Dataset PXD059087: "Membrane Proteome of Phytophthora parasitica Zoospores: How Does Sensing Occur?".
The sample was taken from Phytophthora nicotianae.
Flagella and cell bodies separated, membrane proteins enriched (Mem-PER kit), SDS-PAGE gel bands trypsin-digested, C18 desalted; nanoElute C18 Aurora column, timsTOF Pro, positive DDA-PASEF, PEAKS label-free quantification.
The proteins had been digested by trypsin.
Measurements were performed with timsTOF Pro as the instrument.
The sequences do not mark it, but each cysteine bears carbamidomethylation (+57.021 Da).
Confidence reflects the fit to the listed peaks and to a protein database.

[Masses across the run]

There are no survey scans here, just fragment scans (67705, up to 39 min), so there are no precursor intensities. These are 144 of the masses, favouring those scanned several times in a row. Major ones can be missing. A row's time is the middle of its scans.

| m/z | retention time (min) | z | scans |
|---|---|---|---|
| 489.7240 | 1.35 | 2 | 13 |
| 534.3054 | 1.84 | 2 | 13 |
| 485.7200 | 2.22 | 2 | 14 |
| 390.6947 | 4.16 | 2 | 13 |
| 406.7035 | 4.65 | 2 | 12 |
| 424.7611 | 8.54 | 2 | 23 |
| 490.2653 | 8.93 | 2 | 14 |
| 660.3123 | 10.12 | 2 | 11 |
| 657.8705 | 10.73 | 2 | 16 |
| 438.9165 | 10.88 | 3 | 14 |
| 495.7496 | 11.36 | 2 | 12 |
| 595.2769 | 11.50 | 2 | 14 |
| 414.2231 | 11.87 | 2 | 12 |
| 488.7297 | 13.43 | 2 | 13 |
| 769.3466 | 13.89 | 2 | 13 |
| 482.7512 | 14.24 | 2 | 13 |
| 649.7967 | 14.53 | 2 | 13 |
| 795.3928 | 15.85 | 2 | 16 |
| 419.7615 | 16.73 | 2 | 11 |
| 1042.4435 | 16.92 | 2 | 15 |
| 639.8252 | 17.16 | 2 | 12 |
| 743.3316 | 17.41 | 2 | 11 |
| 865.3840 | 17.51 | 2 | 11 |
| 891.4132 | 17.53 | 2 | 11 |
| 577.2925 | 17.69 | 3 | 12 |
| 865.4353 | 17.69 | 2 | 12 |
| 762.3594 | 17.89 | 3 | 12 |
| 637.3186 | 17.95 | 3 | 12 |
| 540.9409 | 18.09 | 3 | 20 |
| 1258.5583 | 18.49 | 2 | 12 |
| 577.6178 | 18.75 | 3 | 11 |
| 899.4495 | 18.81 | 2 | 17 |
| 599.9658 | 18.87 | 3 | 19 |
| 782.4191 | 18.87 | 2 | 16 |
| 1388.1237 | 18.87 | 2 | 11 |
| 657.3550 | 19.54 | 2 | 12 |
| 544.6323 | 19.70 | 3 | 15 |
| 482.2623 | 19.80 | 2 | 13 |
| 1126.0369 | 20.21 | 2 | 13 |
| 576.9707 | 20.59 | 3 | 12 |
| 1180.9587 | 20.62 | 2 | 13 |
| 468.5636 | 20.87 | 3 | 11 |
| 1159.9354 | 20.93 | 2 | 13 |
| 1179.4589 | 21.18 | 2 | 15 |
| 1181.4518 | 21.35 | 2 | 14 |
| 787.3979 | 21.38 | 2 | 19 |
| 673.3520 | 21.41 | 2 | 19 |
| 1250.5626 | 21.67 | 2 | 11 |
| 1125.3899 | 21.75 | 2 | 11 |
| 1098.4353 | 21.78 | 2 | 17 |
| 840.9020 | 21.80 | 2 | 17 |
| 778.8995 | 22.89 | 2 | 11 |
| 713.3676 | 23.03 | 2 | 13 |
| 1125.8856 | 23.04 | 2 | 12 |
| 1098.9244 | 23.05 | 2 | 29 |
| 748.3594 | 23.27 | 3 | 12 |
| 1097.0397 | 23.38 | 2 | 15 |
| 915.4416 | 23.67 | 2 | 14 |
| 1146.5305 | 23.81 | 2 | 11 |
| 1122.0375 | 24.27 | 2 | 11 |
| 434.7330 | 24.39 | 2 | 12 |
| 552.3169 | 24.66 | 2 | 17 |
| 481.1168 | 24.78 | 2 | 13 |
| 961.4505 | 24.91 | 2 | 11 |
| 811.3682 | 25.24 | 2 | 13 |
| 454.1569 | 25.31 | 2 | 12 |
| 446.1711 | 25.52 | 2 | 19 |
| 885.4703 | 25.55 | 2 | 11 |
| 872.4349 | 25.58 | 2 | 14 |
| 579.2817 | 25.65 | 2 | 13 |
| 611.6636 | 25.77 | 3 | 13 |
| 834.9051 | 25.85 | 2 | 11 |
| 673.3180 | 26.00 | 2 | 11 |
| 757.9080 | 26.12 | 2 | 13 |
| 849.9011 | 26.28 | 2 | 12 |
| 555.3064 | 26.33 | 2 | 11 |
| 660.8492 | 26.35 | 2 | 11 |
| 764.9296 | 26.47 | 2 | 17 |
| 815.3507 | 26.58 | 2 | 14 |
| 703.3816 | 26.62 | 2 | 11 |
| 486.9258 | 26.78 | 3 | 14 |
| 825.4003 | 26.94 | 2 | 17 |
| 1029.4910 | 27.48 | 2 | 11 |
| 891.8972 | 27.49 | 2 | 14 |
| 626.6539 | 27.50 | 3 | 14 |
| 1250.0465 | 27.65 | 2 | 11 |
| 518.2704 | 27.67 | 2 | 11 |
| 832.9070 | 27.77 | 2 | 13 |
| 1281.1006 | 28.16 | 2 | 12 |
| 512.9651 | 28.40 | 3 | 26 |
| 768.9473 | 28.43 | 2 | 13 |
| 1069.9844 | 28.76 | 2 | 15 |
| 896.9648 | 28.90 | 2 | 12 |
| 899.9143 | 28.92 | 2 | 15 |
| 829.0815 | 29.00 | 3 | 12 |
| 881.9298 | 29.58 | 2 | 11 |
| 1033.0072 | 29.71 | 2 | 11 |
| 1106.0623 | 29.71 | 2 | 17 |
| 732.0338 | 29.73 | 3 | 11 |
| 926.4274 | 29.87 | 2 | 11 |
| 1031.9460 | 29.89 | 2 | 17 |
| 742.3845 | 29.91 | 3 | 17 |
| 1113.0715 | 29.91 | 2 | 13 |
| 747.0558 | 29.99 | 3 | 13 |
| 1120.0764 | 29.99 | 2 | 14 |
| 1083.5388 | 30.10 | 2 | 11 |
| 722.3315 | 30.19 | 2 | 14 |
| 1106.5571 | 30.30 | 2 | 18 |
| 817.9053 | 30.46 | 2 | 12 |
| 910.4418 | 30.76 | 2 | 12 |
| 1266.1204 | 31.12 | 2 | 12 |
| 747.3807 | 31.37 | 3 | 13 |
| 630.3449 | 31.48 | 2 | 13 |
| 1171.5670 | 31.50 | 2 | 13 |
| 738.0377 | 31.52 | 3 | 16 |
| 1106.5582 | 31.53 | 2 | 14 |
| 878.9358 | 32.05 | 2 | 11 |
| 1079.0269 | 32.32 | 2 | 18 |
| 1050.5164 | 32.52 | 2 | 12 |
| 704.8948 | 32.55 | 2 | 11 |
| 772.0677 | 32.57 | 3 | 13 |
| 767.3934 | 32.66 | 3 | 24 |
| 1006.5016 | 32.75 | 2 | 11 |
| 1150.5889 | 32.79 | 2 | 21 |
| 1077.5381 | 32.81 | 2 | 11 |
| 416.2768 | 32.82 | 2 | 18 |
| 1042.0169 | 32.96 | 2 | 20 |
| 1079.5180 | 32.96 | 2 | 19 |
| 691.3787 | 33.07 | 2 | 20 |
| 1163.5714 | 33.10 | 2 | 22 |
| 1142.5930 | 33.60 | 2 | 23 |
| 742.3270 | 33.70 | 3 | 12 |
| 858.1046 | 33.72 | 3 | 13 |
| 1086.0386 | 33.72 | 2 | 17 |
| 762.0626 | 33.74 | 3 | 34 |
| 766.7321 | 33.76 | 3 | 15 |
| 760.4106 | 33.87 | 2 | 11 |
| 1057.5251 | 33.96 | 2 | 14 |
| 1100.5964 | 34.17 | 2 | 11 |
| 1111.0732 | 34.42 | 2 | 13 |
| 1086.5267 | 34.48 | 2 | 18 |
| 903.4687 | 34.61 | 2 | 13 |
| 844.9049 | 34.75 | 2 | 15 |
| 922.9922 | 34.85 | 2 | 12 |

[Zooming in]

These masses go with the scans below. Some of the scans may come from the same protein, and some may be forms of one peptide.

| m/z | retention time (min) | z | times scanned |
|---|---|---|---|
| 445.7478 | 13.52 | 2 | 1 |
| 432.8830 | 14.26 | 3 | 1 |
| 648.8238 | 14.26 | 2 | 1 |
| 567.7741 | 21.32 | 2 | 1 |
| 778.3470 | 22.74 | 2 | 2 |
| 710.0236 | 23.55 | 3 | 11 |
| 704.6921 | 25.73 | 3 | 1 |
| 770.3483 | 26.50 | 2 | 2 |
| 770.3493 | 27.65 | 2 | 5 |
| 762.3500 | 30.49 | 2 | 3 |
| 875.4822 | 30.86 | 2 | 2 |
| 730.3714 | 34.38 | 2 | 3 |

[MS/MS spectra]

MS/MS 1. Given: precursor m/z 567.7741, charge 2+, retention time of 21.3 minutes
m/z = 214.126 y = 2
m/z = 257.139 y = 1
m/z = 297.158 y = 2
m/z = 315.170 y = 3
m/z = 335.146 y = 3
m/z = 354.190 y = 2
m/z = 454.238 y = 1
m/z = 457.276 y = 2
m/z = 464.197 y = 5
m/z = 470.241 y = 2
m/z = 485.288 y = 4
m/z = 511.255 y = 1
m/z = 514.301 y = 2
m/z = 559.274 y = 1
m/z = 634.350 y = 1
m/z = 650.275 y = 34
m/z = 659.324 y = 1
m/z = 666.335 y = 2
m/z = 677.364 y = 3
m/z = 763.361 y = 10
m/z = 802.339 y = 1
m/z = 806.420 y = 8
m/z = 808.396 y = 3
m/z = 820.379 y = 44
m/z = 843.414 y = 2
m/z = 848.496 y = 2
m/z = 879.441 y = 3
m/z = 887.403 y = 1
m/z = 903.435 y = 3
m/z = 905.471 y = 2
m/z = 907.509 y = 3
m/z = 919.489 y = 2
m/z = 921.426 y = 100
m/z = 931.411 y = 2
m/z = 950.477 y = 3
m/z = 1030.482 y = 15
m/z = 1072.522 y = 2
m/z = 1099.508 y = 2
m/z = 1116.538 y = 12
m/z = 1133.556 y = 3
Proposed sequence: NVTGIWECR (prob. 0.99)
Source protein: Ribosomal protein L37a (AM587_10005818, W2MB15)
Fragment ions:
y7	921.426
y6	820.379
y4	650.275
y5	763.361
y3	464.197
y7-H2O	903.435
y2	335.146
b3	315.170
b3-H2O	297.158

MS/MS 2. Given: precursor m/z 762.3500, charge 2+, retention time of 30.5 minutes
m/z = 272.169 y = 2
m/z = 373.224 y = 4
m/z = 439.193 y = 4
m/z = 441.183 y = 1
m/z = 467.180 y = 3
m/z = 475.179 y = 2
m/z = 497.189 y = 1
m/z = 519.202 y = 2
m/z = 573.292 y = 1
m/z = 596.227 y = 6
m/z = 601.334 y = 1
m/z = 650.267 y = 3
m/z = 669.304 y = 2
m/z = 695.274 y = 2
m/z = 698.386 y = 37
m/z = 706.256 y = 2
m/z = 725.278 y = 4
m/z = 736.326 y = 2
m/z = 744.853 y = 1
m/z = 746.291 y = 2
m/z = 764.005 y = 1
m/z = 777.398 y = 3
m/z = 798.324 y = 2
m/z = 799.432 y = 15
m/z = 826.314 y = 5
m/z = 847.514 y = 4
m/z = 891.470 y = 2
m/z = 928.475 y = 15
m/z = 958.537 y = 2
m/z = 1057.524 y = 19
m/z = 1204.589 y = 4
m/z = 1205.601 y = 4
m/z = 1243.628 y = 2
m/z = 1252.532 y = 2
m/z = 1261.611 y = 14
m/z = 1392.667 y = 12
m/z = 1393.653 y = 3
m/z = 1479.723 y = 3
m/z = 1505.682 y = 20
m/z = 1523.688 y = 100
Proposed sequence: MMGFEETPLDTPR (prob. 0.99)
Source protein: N4-(Beta-N-acetylglucosaminyl)-L-asparaginase (L914_16353, W2ML60)
Fragment ions:
precursor	1523.688
y6	698.386
y9	1057.524
y7	799.432
y8	928.475
y11	1261.611
y12	1392.667
b5	596.227
b7	826.314
y10 iso1	1205.601
y10	1204.589
y3	373.224
b4	467.180
y2	272.169
a7	798.324
b11	1252.532
y5	601.334

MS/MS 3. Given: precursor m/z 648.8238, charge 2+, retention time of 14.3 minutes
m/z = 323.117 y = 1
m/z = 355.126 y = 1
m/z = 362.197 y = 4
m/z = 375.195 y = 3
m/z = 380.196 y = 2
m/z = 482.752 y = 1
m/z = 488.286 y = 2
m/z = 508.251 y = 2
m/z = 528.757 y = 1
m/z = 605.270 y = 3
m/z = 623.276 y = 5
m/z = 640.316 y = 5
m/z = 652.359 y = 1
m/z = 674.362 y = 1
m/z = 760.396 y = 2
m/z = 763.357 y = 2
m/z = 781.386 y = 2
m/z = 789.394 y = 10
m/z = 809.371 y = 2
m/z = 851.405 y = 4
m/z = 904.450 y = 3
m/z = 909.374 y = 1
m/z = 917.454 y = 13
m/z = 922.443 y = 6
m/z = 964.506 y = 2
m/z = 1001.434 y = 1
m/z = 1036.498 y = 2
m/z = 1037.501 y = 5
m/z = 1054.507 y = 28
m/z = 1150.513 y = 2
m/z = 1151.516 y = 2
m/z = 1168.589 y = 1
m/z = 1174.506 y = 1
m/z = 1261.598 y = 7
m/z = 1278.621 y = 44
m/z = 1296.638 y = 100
Proposed sequence: EIHQDWLNNK (prob. 0.99)
Source protein: N4-(Beta-N-acetylglucosaminyl)-L-asparaginase (L914_16353, W2ML60)
Fragment ions:
precursor	1296.638
y8	1054.507
y7	917.454
y6	789.394
b7	922.443
precursor-NH3²⁺	640.316
b5	623.276
b5-H2O	605.270
y3	375.195
b4	508.251
y4	488.286
b6	809.371
b9 iso1	1151.516
b3	380.196
b9	1150.513
b8	1036.498
y5	674.362

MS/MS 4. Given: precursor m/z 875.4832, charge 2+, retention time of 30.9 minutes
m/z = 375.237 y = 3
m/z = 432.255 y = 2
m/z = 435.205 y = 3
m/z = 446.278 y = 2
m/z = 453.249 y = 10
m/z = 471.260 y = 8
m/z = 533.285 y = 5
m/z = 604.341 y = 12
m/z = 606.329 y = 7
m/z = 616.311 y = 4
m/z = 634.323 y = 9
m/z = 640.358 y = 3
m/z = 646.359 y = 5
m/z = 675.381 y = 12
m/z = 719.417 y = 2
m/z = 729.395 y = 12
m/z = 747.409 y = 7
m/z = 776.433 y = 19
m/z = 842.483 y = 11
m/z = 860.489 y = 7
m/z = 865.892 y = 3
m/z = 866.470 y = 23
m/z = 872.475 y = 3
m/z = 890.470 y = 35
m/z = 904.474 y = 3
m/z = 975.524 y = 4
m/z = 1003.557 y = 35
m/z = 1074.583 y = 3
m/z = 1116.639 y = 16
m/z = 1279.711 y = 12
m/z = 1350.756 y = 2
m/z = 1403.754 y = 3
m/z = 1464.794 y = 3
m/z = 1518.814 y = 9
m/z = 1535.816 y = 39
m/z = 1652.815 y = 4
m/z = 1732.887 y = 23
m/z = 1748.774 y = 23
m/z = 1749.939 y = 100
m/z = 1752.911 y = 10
Proposed sequence: TIAGGAYLLNTASAATVR (prob. 0.99)
Source protein: Ribosomal protein L37a (AM587_10005818, W2MB15)
Fragment ions:
y16	1535.816
y9	890.470
y10	1003.557
precursor-H2O²⁺	866.470
y8	776.433
y11	1116.639
y12	1279.711
y6	604.341
b8-H2O	729.395
y7	675.381
b9-H2O	842.483
b6-H2O	453.249
b7	634.323
y16-NH3	1518.814
b6	471.260
a7	606.329
b8	747.409
b9	860.489
b7-H2O	616.311
y9-H2O	872.475
y15	1464.794
y3	375.237
y12²⁺	640.358
y13	1350.756
y4	446.278
a8	719.417

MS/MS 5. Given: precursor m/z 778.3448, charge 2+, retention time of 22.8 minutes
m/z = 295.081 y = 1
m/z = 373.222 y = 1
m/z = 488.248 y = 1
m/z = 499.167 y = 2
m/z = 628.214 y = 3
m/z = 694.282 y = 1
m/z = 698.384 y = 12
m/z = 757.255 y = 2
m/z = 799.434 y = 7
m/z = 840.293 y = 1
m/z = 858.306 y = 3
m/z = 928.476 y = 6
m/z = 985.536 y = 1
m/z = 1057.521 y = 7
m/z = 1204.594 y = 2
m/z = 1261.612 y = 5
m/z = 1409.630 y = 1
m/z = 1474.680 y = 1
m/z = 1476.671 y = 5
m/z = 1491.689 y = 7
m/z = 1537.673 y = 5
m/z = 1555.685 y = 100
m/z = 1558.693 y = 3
Relative to scan 2, this peptide measures about 31.99 Da heavier. Shared peaks include that scan's y3, y6, y7, y8, y9, y10 and y11. Moved by the same mass: scan 2's b4 to 499.167, b5 to 628.214, b7 to 858.306.
Proposed sequence: M[Oxidation]M[Oxidation]GFEETPLDTPR (prob. 0.99)
Source protein: N4-(Beta-N-acetylglucosaminyl)-L-asparaginase (L914_16353, W2ML60)
Fragment ions:
precursor	1555.685
y6	698.384
y7	799.434
y9	1057.521
y8	928.476
y11	1261.612
b5	628.214
b7	858.306
b4	499.167
b6	757.255
y10	1204.594
b2	295.081
y3	373.222
b7-H2O	840.293
y4	488.248

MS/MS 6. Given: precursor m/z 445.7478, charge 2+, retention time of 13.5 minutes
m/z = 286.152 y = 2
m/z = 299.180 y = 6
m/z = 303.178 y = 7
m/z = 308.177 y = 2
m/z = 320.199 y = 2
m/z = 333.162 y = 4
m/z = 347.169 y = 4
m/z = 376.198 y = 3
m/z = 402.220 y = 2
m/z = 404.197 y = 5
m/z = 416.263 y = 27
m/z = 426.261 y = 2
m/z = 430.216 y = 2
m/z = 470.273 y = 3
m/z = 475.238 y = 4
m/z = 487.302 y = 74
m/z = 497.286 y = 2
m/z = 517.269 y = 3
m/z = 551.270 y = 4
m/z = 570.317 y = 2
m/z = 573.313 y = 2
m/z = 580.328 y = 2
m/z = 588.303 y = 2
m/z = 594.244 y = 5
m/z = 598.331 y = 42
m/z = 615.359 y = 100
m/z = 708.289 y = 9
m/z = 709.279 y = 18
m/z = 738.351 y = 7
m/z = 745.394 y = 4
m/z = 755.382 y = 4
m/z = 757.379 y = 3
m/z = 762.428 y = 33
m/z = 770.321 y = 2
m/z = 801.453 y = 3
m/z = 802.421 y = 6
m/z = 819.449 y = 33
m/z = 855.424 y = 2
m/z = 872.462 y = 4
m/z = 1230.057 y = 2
Proposed sequence: AGFQALQR (prob. 0.99)
Source protein: N4-(Beta-N-acetylglucosaminyl)-L-asparaginase (L914_16353, W2ML60)
Fragment ions:
y5	615.359
y4	487.302
y5-NH3	598.331
y6	762.428
y7	819.449
y3	416.263
y2	303.178
y7-NH3	802.421
b4	404.197
b5	475.238
y6-NH3	745.394
y4-NH3	470.273
a4	376.198
y2-NH3	286.152
y5²⁺	308.177

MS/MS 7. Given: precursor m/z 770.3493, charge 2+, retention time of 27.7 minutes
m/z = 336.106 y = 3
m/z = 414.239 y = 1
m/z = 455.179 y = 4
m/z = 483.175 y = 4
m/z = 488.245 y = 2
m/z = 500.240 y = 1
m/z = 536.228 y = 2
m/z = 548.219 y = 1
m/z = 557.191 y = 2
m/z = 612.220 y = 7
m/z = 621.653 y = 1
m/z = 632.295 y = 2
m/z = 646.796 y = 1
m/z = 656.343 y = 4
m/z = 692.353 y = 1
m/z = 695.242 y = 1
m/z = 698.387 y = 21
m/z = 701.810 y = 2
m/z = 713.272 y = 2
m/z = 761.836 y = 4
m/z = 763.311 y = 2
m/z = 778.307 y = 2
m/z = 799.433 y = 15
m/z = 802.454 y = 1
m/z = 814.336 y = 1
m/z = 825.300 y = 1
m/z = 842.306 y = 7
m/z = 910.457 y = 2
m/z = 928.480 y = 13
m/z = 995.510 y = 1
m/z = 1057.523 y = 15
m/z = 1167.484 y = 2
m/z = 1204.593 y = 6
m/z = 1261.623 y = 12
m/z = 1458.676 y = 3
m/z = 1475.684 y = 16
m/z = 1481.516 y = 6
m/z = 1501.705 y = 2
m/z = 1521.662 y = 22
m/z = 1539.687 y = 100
Compared with scan 5, the neutral mass is about 15.99 Da lighter. Shared peaks include that scan's y4, y6, y7, y8, y9, y10 and y11. Shifted by that mass: that scan's b4 to 483.175, b5 to 612.220, b7 to 842.306.
Proposed sequence: M[Oxidation]MGFEETPLDTPR (prob. 0.55); or MM[Oxidation]GFEETPLDTPR (prob. 0.40)
Source protein: N4-(Beta-N-acetylglucosaminyl)-L-asparaginase (L914_16353, W2ML60)
Fragment ions under the best match:
precursor	1539.687
y6	698.387
y9	1057.523
y7	799.433
y8	928.480
y11	1261.623
b7	842.306
b5	612.220
y10	1204.593
b4	483.175
a4	455.179
precursor-NH3²⁺	761.836
b3	336.106
b10	1167.484
y8-H2O	910.457
y4	488.245
b7-CH4SO	778.307
b5-CH4SO	548.219

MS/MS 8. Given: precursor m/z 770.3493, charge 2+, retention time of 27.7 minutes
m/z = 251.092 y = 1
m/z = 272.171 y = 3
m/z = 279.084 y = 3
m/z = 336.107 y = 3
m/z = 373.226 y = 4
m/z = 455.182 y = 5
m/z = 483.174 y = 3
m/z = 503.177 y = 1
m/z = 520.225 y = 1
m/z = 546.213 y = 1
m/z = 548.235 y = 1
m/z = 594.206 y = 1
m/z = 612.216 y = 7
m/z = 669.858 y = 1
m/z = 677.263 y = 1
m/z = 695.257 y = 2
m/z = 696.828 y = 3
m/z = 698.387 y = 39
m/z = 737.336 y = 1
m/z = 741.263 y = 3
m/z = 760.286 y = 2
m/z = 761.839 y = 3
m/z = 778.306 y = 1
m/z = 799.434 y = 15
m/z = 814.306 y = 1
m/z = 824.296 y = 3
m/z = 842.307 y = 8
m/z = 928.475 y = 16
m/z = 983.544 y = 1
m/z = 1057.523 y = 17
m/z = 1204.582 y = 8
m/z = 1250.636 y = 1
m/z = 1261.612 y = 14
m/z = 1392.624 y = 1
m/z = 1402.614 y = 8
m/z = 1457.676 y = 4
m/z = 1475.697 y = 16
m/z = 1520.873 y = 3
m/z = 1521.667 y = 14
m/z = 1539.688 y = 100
Compared with scan 5, the neutral mass is about 15.99 Da lighter. Recurring here: that scan's y3, y6, y7, y8, y9, y10 and y11. Shifted by that mass: scan 5's b2 to 279.084, b4 to 483.174, b5 to 612.216, b6 to 741.263, b7 to 842.307.
Proposed sequence: M[Oxidation]MGFEETPLDTPR (prob. 0.90); or MM[Oxidation]GFEETPLDTPR (prob. 0.05)
Source protein: N4-(Beta-N-acetylglucosaminyl)-L-asparaginase (L914_16353, W2ML60)
Fragment ions under the best match:
precursor	1539.688
y6	698.387
y9	1057.523
y8	928.475
y7	799.434
y11	1261.612
y10	1204.582
b7	842.307
b5	612.216
a4	455.182
y3	373.226
b7-H2O	824.296
b2	279.084
precursor-NH3²⁺	761.839
b4	483.174
b6	741.263
b3	336.107
y12²⁺	696.828
y2	272.171
a2	251.092
b6-CH4SO	677.263
b5-H2O	594.206
b7-CH4SO	778.306

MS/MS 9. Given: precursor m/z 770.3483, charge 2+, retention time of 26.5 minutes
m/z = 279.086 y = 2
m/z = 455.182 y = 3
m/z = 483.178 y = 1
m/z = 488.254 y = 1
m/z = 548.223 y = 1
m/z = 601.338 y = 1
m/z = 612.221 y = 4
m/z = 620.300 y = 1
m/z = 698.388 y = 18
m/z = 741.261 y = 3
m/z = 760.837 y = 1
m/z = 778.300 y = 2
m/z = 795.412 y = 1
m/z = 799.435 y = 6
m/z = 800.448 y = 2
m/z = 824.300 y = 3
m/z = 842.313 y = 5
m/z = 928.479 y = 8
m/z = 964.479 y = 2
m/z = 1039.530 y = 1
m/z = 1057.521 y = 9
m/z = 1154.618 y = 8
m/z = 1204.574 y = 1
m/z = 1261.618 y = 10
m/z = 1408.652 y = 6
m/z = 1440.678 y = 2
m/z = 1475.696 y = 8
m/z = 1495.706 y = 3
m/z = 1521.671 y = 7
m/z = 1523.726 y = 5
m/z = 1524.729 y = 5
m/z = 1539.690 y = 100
Same precursor as scan 8. A modification may sit on another residue here, which would move the fragments between the two sites. The peaks in common include scan 8's b5, b6, b7, y6, y7, y8, y9 and y11.
Proposed sequence: MM[Oxidation]GFEETPLDTPR (prob. 0.85); or M[Oxidation]MGFEETPLDTPR (prob. 0.10)
Source protein: N4-(Beta-N-acetylglucosaminyl)-L-asparaginase (L914_16353, W2ML60)
Fragment ions under the best match:
precursor	1539.690
y6	698.388
y11	1261.618
y9	1057.521
y8	928.479
y12	1408.652
y7	799.435
b7	842.313
b5	612.221
b6	741.261
b7-H2O	824.300
a4	455.182
b2	279.086
b4	483.178
y5	601.338
b5-CH4SO	548.223
y4	488.254

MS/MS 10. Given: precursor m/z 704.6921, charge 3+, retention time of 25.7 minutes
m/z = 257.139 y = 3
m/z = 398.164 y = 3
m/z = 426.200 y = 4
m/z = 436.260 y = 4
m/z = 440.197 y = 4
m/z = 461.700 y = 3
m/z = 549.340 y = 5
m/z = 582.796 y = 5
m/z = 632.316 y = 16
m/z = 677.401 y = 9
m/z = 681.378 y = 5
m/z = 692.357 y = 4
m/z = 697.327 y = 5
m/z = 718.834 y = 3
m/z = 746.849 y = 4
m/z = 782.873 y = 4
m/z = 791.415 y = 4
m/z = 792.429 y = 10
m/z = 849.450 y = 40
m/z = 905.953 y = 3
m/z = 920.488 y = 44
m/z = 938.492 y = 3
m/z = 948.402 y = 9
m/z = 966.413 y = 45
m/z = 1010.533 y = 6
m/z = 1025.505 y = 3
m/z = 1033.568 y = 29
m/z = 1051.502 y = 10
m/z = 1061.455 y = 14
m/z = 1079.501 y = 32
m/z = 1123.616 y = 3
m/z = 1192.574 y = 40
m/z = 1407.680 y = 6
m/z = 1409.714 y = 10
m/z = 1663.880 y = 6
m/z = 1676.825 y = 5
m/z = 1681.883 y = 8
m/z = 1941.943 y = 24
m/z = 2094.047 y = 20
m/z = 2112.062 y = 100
Proposed sequence: AVMEHSSHSILAGDGALAFAK (prob. 0.99)
Source protein: N4-(Beta-N-acetylglucosaminyl)-L-asparaginase (L914_16353, W2ML60)
Fragment ions:
precursor	2112.062
b9	966.413
y10	920.488
y9	849.450
b11	1192.574
b10	1079.501
y11	1033.568
y19	1941.943
b12²⁺	632.316
a10	1051.502
y8	792.429
b9-H2O	948.402
y7	677.401
y17	1681.883
y17-H2O	1663.880
b17	1676.825
y5	549.340
b15²⁺	746.849
b8²⁺	440.197
y4	436.260
y18²⁺	905.953

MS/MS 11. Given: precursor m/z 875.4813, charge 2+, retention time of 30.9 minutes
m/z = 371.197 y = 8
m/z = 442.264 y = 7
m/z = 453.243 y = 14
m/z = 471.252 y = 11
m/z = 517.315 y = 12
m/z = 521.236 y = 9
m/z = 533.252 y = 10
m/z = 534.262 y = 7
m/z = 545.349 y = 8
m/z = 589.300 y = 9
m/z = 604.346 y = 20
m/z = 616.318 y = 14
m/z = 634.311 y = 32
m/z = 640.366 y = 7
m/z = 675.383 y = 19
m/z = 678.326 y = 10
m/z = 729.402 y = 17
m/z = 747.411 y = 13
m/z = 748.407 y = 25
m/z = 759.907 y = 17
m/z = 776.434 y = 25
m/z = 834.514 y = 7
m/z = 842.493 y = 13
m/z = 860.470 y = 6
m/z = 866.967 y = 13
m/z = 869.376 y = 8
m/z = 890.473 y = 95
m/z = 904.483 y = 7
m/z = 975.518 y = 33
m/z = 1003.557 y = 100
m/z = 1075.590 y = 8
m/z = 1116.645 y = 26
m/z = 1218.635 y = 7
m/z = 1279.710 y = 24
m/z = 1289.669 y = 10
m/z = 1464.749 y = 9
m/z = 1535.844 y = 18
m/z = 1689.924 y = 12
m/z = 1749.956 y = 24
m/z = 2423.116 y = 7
Same precursor as scan 4 and at about the same time. Recurring here: scan 4's y7, y8, y9, y10, y11, y12, y12²⁺ and y16.
Proposed sequence: TIAGGAYLLNTASAATVR (prob. 0.99)
Source protein: Ribosomal protein L37a (AM587_10005818, W2MB15)
Fragment ions:
y10	1003.557
y9	890.473
b7	634.311
y11	1116.645
y8	776.434
precursor	1749.956
y12	1279.710
y6	604.346
y7	675.383
y16	1535.844
b8-H2O	729.402
y16-NH3²⁺	759.907
b7-H2O	616.318
b6-H2O	453.243
b8	747.411
b9-H2O	842.493
precursor-NH3²⁺	866.967
y5	517.315
b6	471.252
b11	1075.590
y12²⁺	640.366
Likely co-fragmented peptide: VYAEAGSVAEETLGSIR/2 at m/z 876.45, with b5 534.262, y8 904.483, y9 975.518, y12 1218.635

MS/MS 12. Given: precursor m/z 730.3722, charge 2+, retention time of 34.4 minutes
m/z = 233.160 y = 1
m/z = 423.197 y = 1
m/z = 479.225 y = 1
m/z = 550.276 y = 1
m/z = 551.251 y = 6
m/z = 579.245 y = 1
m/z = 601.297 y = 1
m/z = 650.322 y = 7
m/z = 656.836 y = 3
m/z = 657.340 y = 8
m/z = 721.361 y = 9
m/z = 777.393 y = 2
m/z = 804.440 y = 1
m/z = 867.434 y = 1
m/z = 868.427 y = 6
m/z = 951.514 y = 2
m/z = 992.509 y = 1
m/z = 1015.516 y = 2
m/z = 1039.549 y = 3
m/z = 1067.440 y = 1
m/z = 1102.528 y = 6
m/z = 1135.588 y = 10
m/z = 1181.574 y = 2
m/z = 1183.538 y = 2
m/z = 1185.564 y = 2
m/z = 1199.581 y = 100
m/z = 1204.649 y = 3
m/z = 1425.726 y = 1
Proposed sequence: FLPSFFAVQEM[Oxidation]K (prob. 0.99)
Source protein: N4-(Beta-N-acetylglucosaminyl)-L-asparaginase (L914_16353, W2ML60)
Fragment ions:
y10	1199.581
y10-CH4SO	1135.588
y6	721.361
y5	650.322
y9	1102.528
y7	868.427
y4	551.251
y11²⁺	656.836
y10-H2O	1181.574
y3	423.197

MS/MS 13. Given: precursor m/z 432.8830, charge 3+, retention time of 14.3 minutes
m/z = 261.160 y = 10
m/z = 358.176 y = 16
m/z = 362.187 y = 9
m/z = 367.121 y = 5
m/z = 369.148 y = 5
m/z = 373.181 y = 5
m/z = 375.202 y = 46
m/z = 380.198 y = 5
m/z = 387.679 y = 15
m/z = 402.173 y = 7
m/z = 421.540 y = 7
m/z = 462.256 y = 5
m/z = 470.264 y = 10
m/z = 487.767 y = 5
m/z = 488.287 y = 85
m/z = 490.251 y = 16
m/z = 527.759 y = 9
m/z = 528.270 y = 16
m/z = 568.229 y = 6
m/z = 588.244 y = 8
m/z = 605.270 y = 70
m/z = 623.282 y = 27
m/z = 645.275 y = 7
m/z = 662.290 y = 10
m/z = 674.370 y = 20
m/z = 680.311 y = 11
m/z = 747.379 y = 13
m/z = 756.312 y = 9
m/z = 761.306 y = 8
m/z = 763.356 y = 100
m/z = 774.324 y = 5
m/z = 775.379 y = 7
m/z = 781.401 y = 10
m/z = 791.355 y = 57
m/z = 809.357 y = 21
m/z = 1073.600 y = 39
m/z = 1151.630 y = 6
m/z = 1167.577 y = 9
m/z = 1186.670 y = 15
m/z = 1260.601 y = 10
The same neutral mass as scan 3, at another charge and at about the same time. The peaks in common include that scan's b3, b5, b6, y3, y4 and y5.
Proposed sequence: EIHQDWLNNK (prob. 0.99)
Source protein: N4-(Beta-N-acetylglucosaminyl)-L-asparaginase (L914_16353, W2ML60)
Fragment ions:
y4	488.287
b5-H2O	605.270
b6-H2O	791.355
y3	375.202
b5	623.282
b6	809.357
y5	674.370
y3-NH3	358.176
b4-H2O	490.251
y2	261.160
y9	1167.577
b3-H2O	362.187
y8²⁺	527.759
b3	380.198

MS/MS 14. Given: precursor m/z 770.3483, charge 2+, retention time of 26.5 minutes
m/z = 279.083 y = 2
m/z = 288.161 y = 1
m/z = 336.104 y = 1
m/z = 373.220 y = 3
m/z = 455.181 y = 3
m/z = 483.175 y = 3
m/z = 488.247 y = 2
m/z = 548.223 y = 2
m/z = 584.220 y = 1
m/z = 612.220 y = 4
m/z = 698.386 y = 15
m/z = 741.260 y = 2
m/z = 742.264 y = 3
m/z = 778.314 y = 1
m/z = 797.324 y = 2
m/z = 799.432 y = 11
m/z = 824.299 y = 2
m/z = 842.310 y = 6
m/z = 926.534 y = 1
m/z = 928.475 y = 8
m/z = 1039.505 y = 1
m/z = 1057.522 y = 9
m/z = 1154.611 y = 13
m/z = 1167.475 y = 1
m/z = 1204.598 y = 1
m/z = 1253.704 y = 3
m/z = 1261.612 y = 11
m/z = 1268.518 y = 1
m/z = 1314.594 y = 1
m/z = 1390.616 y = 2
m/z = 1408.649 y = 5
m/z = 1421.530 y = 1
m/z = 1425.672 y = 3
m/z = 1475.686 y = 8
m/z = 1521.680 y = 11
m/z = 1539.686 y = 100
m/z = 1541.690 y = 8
Same precursor as scan 9 and at about the same time. Shared peaks include scan 9's b7, y4, y6, y7, y8, y9, y11 and y12.
Proposed sequence: MM[Oxidation]GFEETPLDTPR (prob. 0.85); or M[Oxidation]MGFEETPLDTPR (prob. 0.15)
Source protein: N4-(Beta-N-acetylglucosaminyl)-L-asparaginase (L914_16353, W2ML60)
Fragment ions under the best match:
precursor	1539.686
y6	698.386
y11	1261.612
y7	799.432
y9	1057.522
y8	928.475
b7	842.310
y12	1408.649
b5	612.220
b4	483.175
a4	455.181
y3	373.220
b5-CH4SO	548.223
y12-H2O	1390.616
y4	488.247
b6	741.260
b2	279.083
b7-H2O	824.299
y10	1204.598
a5	584.220
b10	1167.475
y9-H2O	1039.505
b7-CH4SO	778.314
b3	336.104
b11	1268.518

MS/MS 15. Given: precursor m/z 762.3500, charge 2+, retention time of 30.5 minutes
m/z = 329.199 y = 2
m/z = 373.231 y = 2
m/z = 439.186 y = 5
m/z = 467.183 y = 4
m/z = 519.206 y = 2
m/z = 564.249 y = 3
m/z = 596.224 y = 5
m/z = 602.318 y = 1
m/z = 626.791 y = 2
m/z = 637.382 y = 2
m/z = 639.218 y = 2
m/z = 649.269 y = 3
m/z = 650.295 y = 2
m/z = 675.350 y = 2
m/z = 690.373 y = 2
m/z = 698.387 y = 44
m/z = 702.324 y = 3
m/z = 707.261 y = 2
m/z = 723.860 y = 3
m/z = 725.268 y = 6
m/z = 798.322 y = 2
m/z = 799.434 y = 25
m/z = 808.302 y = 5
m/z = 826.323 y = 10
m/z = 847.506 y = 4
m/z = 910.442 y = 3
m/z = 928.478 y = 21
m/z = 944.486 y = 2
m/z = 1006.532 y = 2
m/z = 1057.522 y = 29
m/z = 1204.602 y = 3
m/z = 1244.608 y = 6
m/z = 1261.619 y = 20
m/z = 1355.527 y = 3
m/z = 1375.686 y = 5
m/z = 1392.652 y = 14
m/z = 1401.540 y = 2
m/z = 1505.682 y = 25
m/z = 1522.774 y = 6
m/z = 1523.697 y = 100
Same precursor as scan 2 and at about the same time. Recurring here: scan 2's b7, y6, y7, y8, y9, y10, y11 and y12.
Proposed sequence: MMGFEETPLDTPR (prob. 0.99)
Source protein: N4-(Beta-N-acetylglucosaminyl)-L-asparaginase (L914_16353, W2ML60)
Fragment ions:
precursor	1523.697
y6	698.387
y9	1057.522
y7	799.434
y8	928.478
y11	1261.619
y12	1392.652
b7	826.323
b6	725.268
b5	596.224
b7-H2O	808.302
a4	439.186
b4	467.183
y10	1204.602
b6-H2O	707.261
a7	798.322

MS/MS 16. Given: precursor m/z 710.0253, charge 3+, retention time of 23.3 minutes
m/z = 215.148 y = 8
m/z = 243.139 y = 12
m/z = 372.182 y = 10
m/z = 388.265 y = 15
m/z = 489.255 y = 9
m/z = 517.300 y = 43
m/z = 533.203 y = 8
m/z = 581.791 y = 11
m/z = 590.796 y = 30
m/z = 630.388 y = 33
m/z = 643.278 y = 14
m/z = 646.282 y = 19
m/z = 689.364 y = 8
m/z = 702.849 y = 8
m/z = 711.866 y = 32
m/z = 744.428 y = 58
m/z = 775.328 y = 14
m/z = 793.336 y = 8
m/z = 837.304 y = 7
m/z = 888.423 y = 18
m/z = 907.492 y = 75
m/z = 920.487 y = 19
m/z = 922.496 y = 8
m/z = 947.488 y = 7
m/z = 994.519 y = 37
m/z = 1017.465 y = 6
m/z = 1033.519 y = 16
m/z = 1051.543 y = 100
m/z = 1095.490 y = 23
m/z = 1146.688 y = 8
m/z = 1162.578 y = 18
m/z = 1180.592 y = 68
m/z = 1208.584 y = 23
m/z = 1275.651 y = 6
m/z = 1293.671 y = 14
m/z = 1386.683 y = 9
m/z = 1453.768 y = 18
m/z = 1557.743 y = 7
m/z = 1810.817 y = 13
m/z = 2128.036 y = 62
Compared with scan 10, this peptide measures about 16.00 Da heavier. Shared peaks include scan 10's y10. Shifted by that mass: scan 10's b10 to 1095.490, b11 to 1208.584.
Proposed sequence: AVM[Oxidation]EHSSHSILAGDGALAFAK (prob. 0.60)
Source protein: N4-(Beta-N-acetylglucosaminyl)-L-asparaginase (L914_16353, W2ML60), if the peptide is right
Fragment ions:
precursor	2128.036
b10	1095.490
b11	1208.584
y10	920.487

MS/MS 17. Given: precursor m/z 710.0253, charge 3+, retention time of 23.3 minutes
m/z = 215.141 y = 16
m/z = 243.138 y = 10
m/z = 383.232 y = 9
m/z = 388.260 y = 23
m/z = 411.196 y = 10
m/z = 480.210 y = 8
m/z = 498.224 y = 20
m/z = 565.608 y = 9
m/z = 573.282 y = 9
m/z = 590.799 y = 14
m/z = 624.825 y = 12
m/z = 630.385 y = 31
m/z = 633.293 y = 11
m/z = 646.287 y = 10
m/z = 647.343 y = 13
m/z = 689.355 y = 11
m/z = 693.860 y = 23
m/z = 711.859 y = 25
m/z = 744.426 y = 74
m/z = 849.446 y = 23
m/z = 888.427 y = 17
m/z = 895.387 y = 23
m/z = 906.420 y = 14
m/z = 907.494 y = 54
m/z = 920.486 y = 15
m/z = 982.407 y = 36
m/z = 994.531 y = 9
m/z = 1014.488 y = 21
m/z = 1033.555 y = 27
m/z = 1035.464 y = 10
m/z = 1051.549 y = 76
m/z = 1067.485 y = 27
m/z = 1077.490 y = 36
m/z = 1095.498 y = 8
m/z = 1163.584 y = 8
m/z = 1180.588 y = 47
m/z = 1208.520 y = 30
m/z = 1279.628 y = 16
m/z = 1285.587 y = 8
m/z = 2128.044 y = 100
Relative to scan 10, the neutral mass is about 16.00 Da heavier. Shared peaks include that scan's y9, y10 and y11. Shifted by that mass: scan 10's b9 to 982.407, b10 to 1095.498.
Proposed sequence: AVM[Oxidation]EHSSHSILAGDGALAFAK (prob. 0.90)
Source protein: N4-(Beta-N-acetylglucosaminyl)-L-asparaginase (L914_16353, W2ML60)
Fragment ions:
precursor	2128.044
b9	982.407
b10-H2O	1077.490
y11	1033.555
y9	849.446
b8	895.387
b12	1279.628
y10	920.486
b10	1095.498

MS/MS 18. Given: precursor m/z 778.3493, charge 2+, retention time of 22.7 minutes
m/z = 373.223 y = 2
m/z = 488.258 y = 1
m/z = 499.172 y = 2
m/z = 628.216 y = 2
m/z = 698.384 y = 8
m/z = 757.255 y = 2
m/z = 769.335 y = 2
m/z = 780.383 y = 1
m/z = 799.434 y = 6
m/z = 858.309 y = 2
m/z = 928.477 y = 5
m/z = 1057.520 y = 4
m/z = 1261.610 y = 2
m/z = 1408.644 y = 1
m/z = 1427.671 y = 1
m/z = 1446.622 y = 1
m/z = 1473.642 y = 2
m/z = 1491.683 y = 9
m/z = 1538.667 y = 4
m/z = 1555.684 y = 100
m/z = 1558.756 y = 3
The same precursor as scan 5 and at about the same time. Shared peaks include that scan's b6, b7, y3, y6, y7, y8, y9 and y11.
Proposed sequence: M[Oxidation]M[Oxidation]GFEETPLDTPR (prob. 0.99)
Source protein: N4-(Beta-N-acetylglucosaminyl)-L-asparaginase (L914_16353, W2ML60)
Fragment ions:
precursor	1555.684
y6	698.384
y7	799.434
y8	928.477
y9	1057.520
b6	757.255
precursor-H2O²⁺	769.335
b7	858.309
b4	499.172
b5	628.216
y11	1261.610
y3	373.223
y12	1408.644

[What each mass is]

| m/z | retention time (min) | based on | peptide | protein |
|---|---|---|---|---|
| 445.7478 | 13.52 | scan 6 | AGFQALQR | N4-(Beta-N-acetylglucosaminyl)-L-asparaginase (W2ML60) |
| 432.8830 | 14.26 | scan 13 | EIHQDWLNNK | N4-(Beta-N-acetylglucosaminyl)-L-asparaginase (W2ML60) |
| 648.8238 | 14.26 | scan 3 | EIHQDWLNNK | N4-(Beta-N-acetylglucosaminyl)-L-asparaginase (W2ML60) |
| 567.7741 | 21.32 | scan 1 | NVTGIWECR | Ribosomal protein L37a (W2MB15) |
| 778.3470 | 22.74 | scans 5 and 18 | M[Oxidation]M[Oxidation]GFEETPLDTPR | N4-(Beta-N-acetylglucosaminyl)-L-asparaginase (W2ML60) |
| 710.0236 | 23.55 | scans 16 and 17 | AVM[Oxidation]EHSSHSILAGDGALAFAK | N4-(Beta-N-acetylglucosaminyl)-L-asparaginase (W2ML60) |
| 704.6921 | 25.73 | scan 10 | AVMEHSSHSILAGDGALAFAK | N4-(Beta-N-acetylglucosaminyl)-L-asparaginase (W2ML60) |
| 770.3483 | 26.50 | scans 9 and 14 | MM[Oxidation]GFEETPLDTPR (site uncertain) | N4-(Beta-N-acetylglucosaminyl)-L-asparaginase (W2ML60) |
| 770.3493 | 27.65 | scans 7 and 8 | M[Oxidation]MGFEETPLDTPR (site uncertain) | N4-(Beta-N-acetylglucosaminyl)-L-asparaginase (W2ML60) |
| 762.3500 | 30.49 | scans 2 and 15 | MMGFEETPLDTPR | N4-(Beta-N-acetylglucosaminyl)-L-asparaginase (W2ML60) |
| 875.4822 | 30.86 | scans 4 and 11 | TIAGGAYLLNTASAATVR | Ribosomal protein L37a (W2MB15) |
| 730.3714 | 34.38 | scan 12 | FLPSFFAVQEM[Oxidation]K | N4-(Beta-N-acetylglucosaminyl)-L-asparaginase (W2ML60) |

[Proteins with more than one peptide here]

- Scans 1, 4 and 11: 2 peptides of Ribosomal protein L37a (AM587_10005818, W2MB15). These scans cover residues 50-58 and 63-80 of its 95 residues.
- Scans 2, 3, 5, 6, 7, 8, 9, 10, 12, 13, 14, 15, 17 and 18: 5 peptides of N4-(Beta-N-acetylglucosaminyl)-L-asparaginase (L914_16353, W2ML60). These scans cover residues 52-59, 130-163, 166-175 and 295-306 of its 376 residues. Scan 16 may belong here too.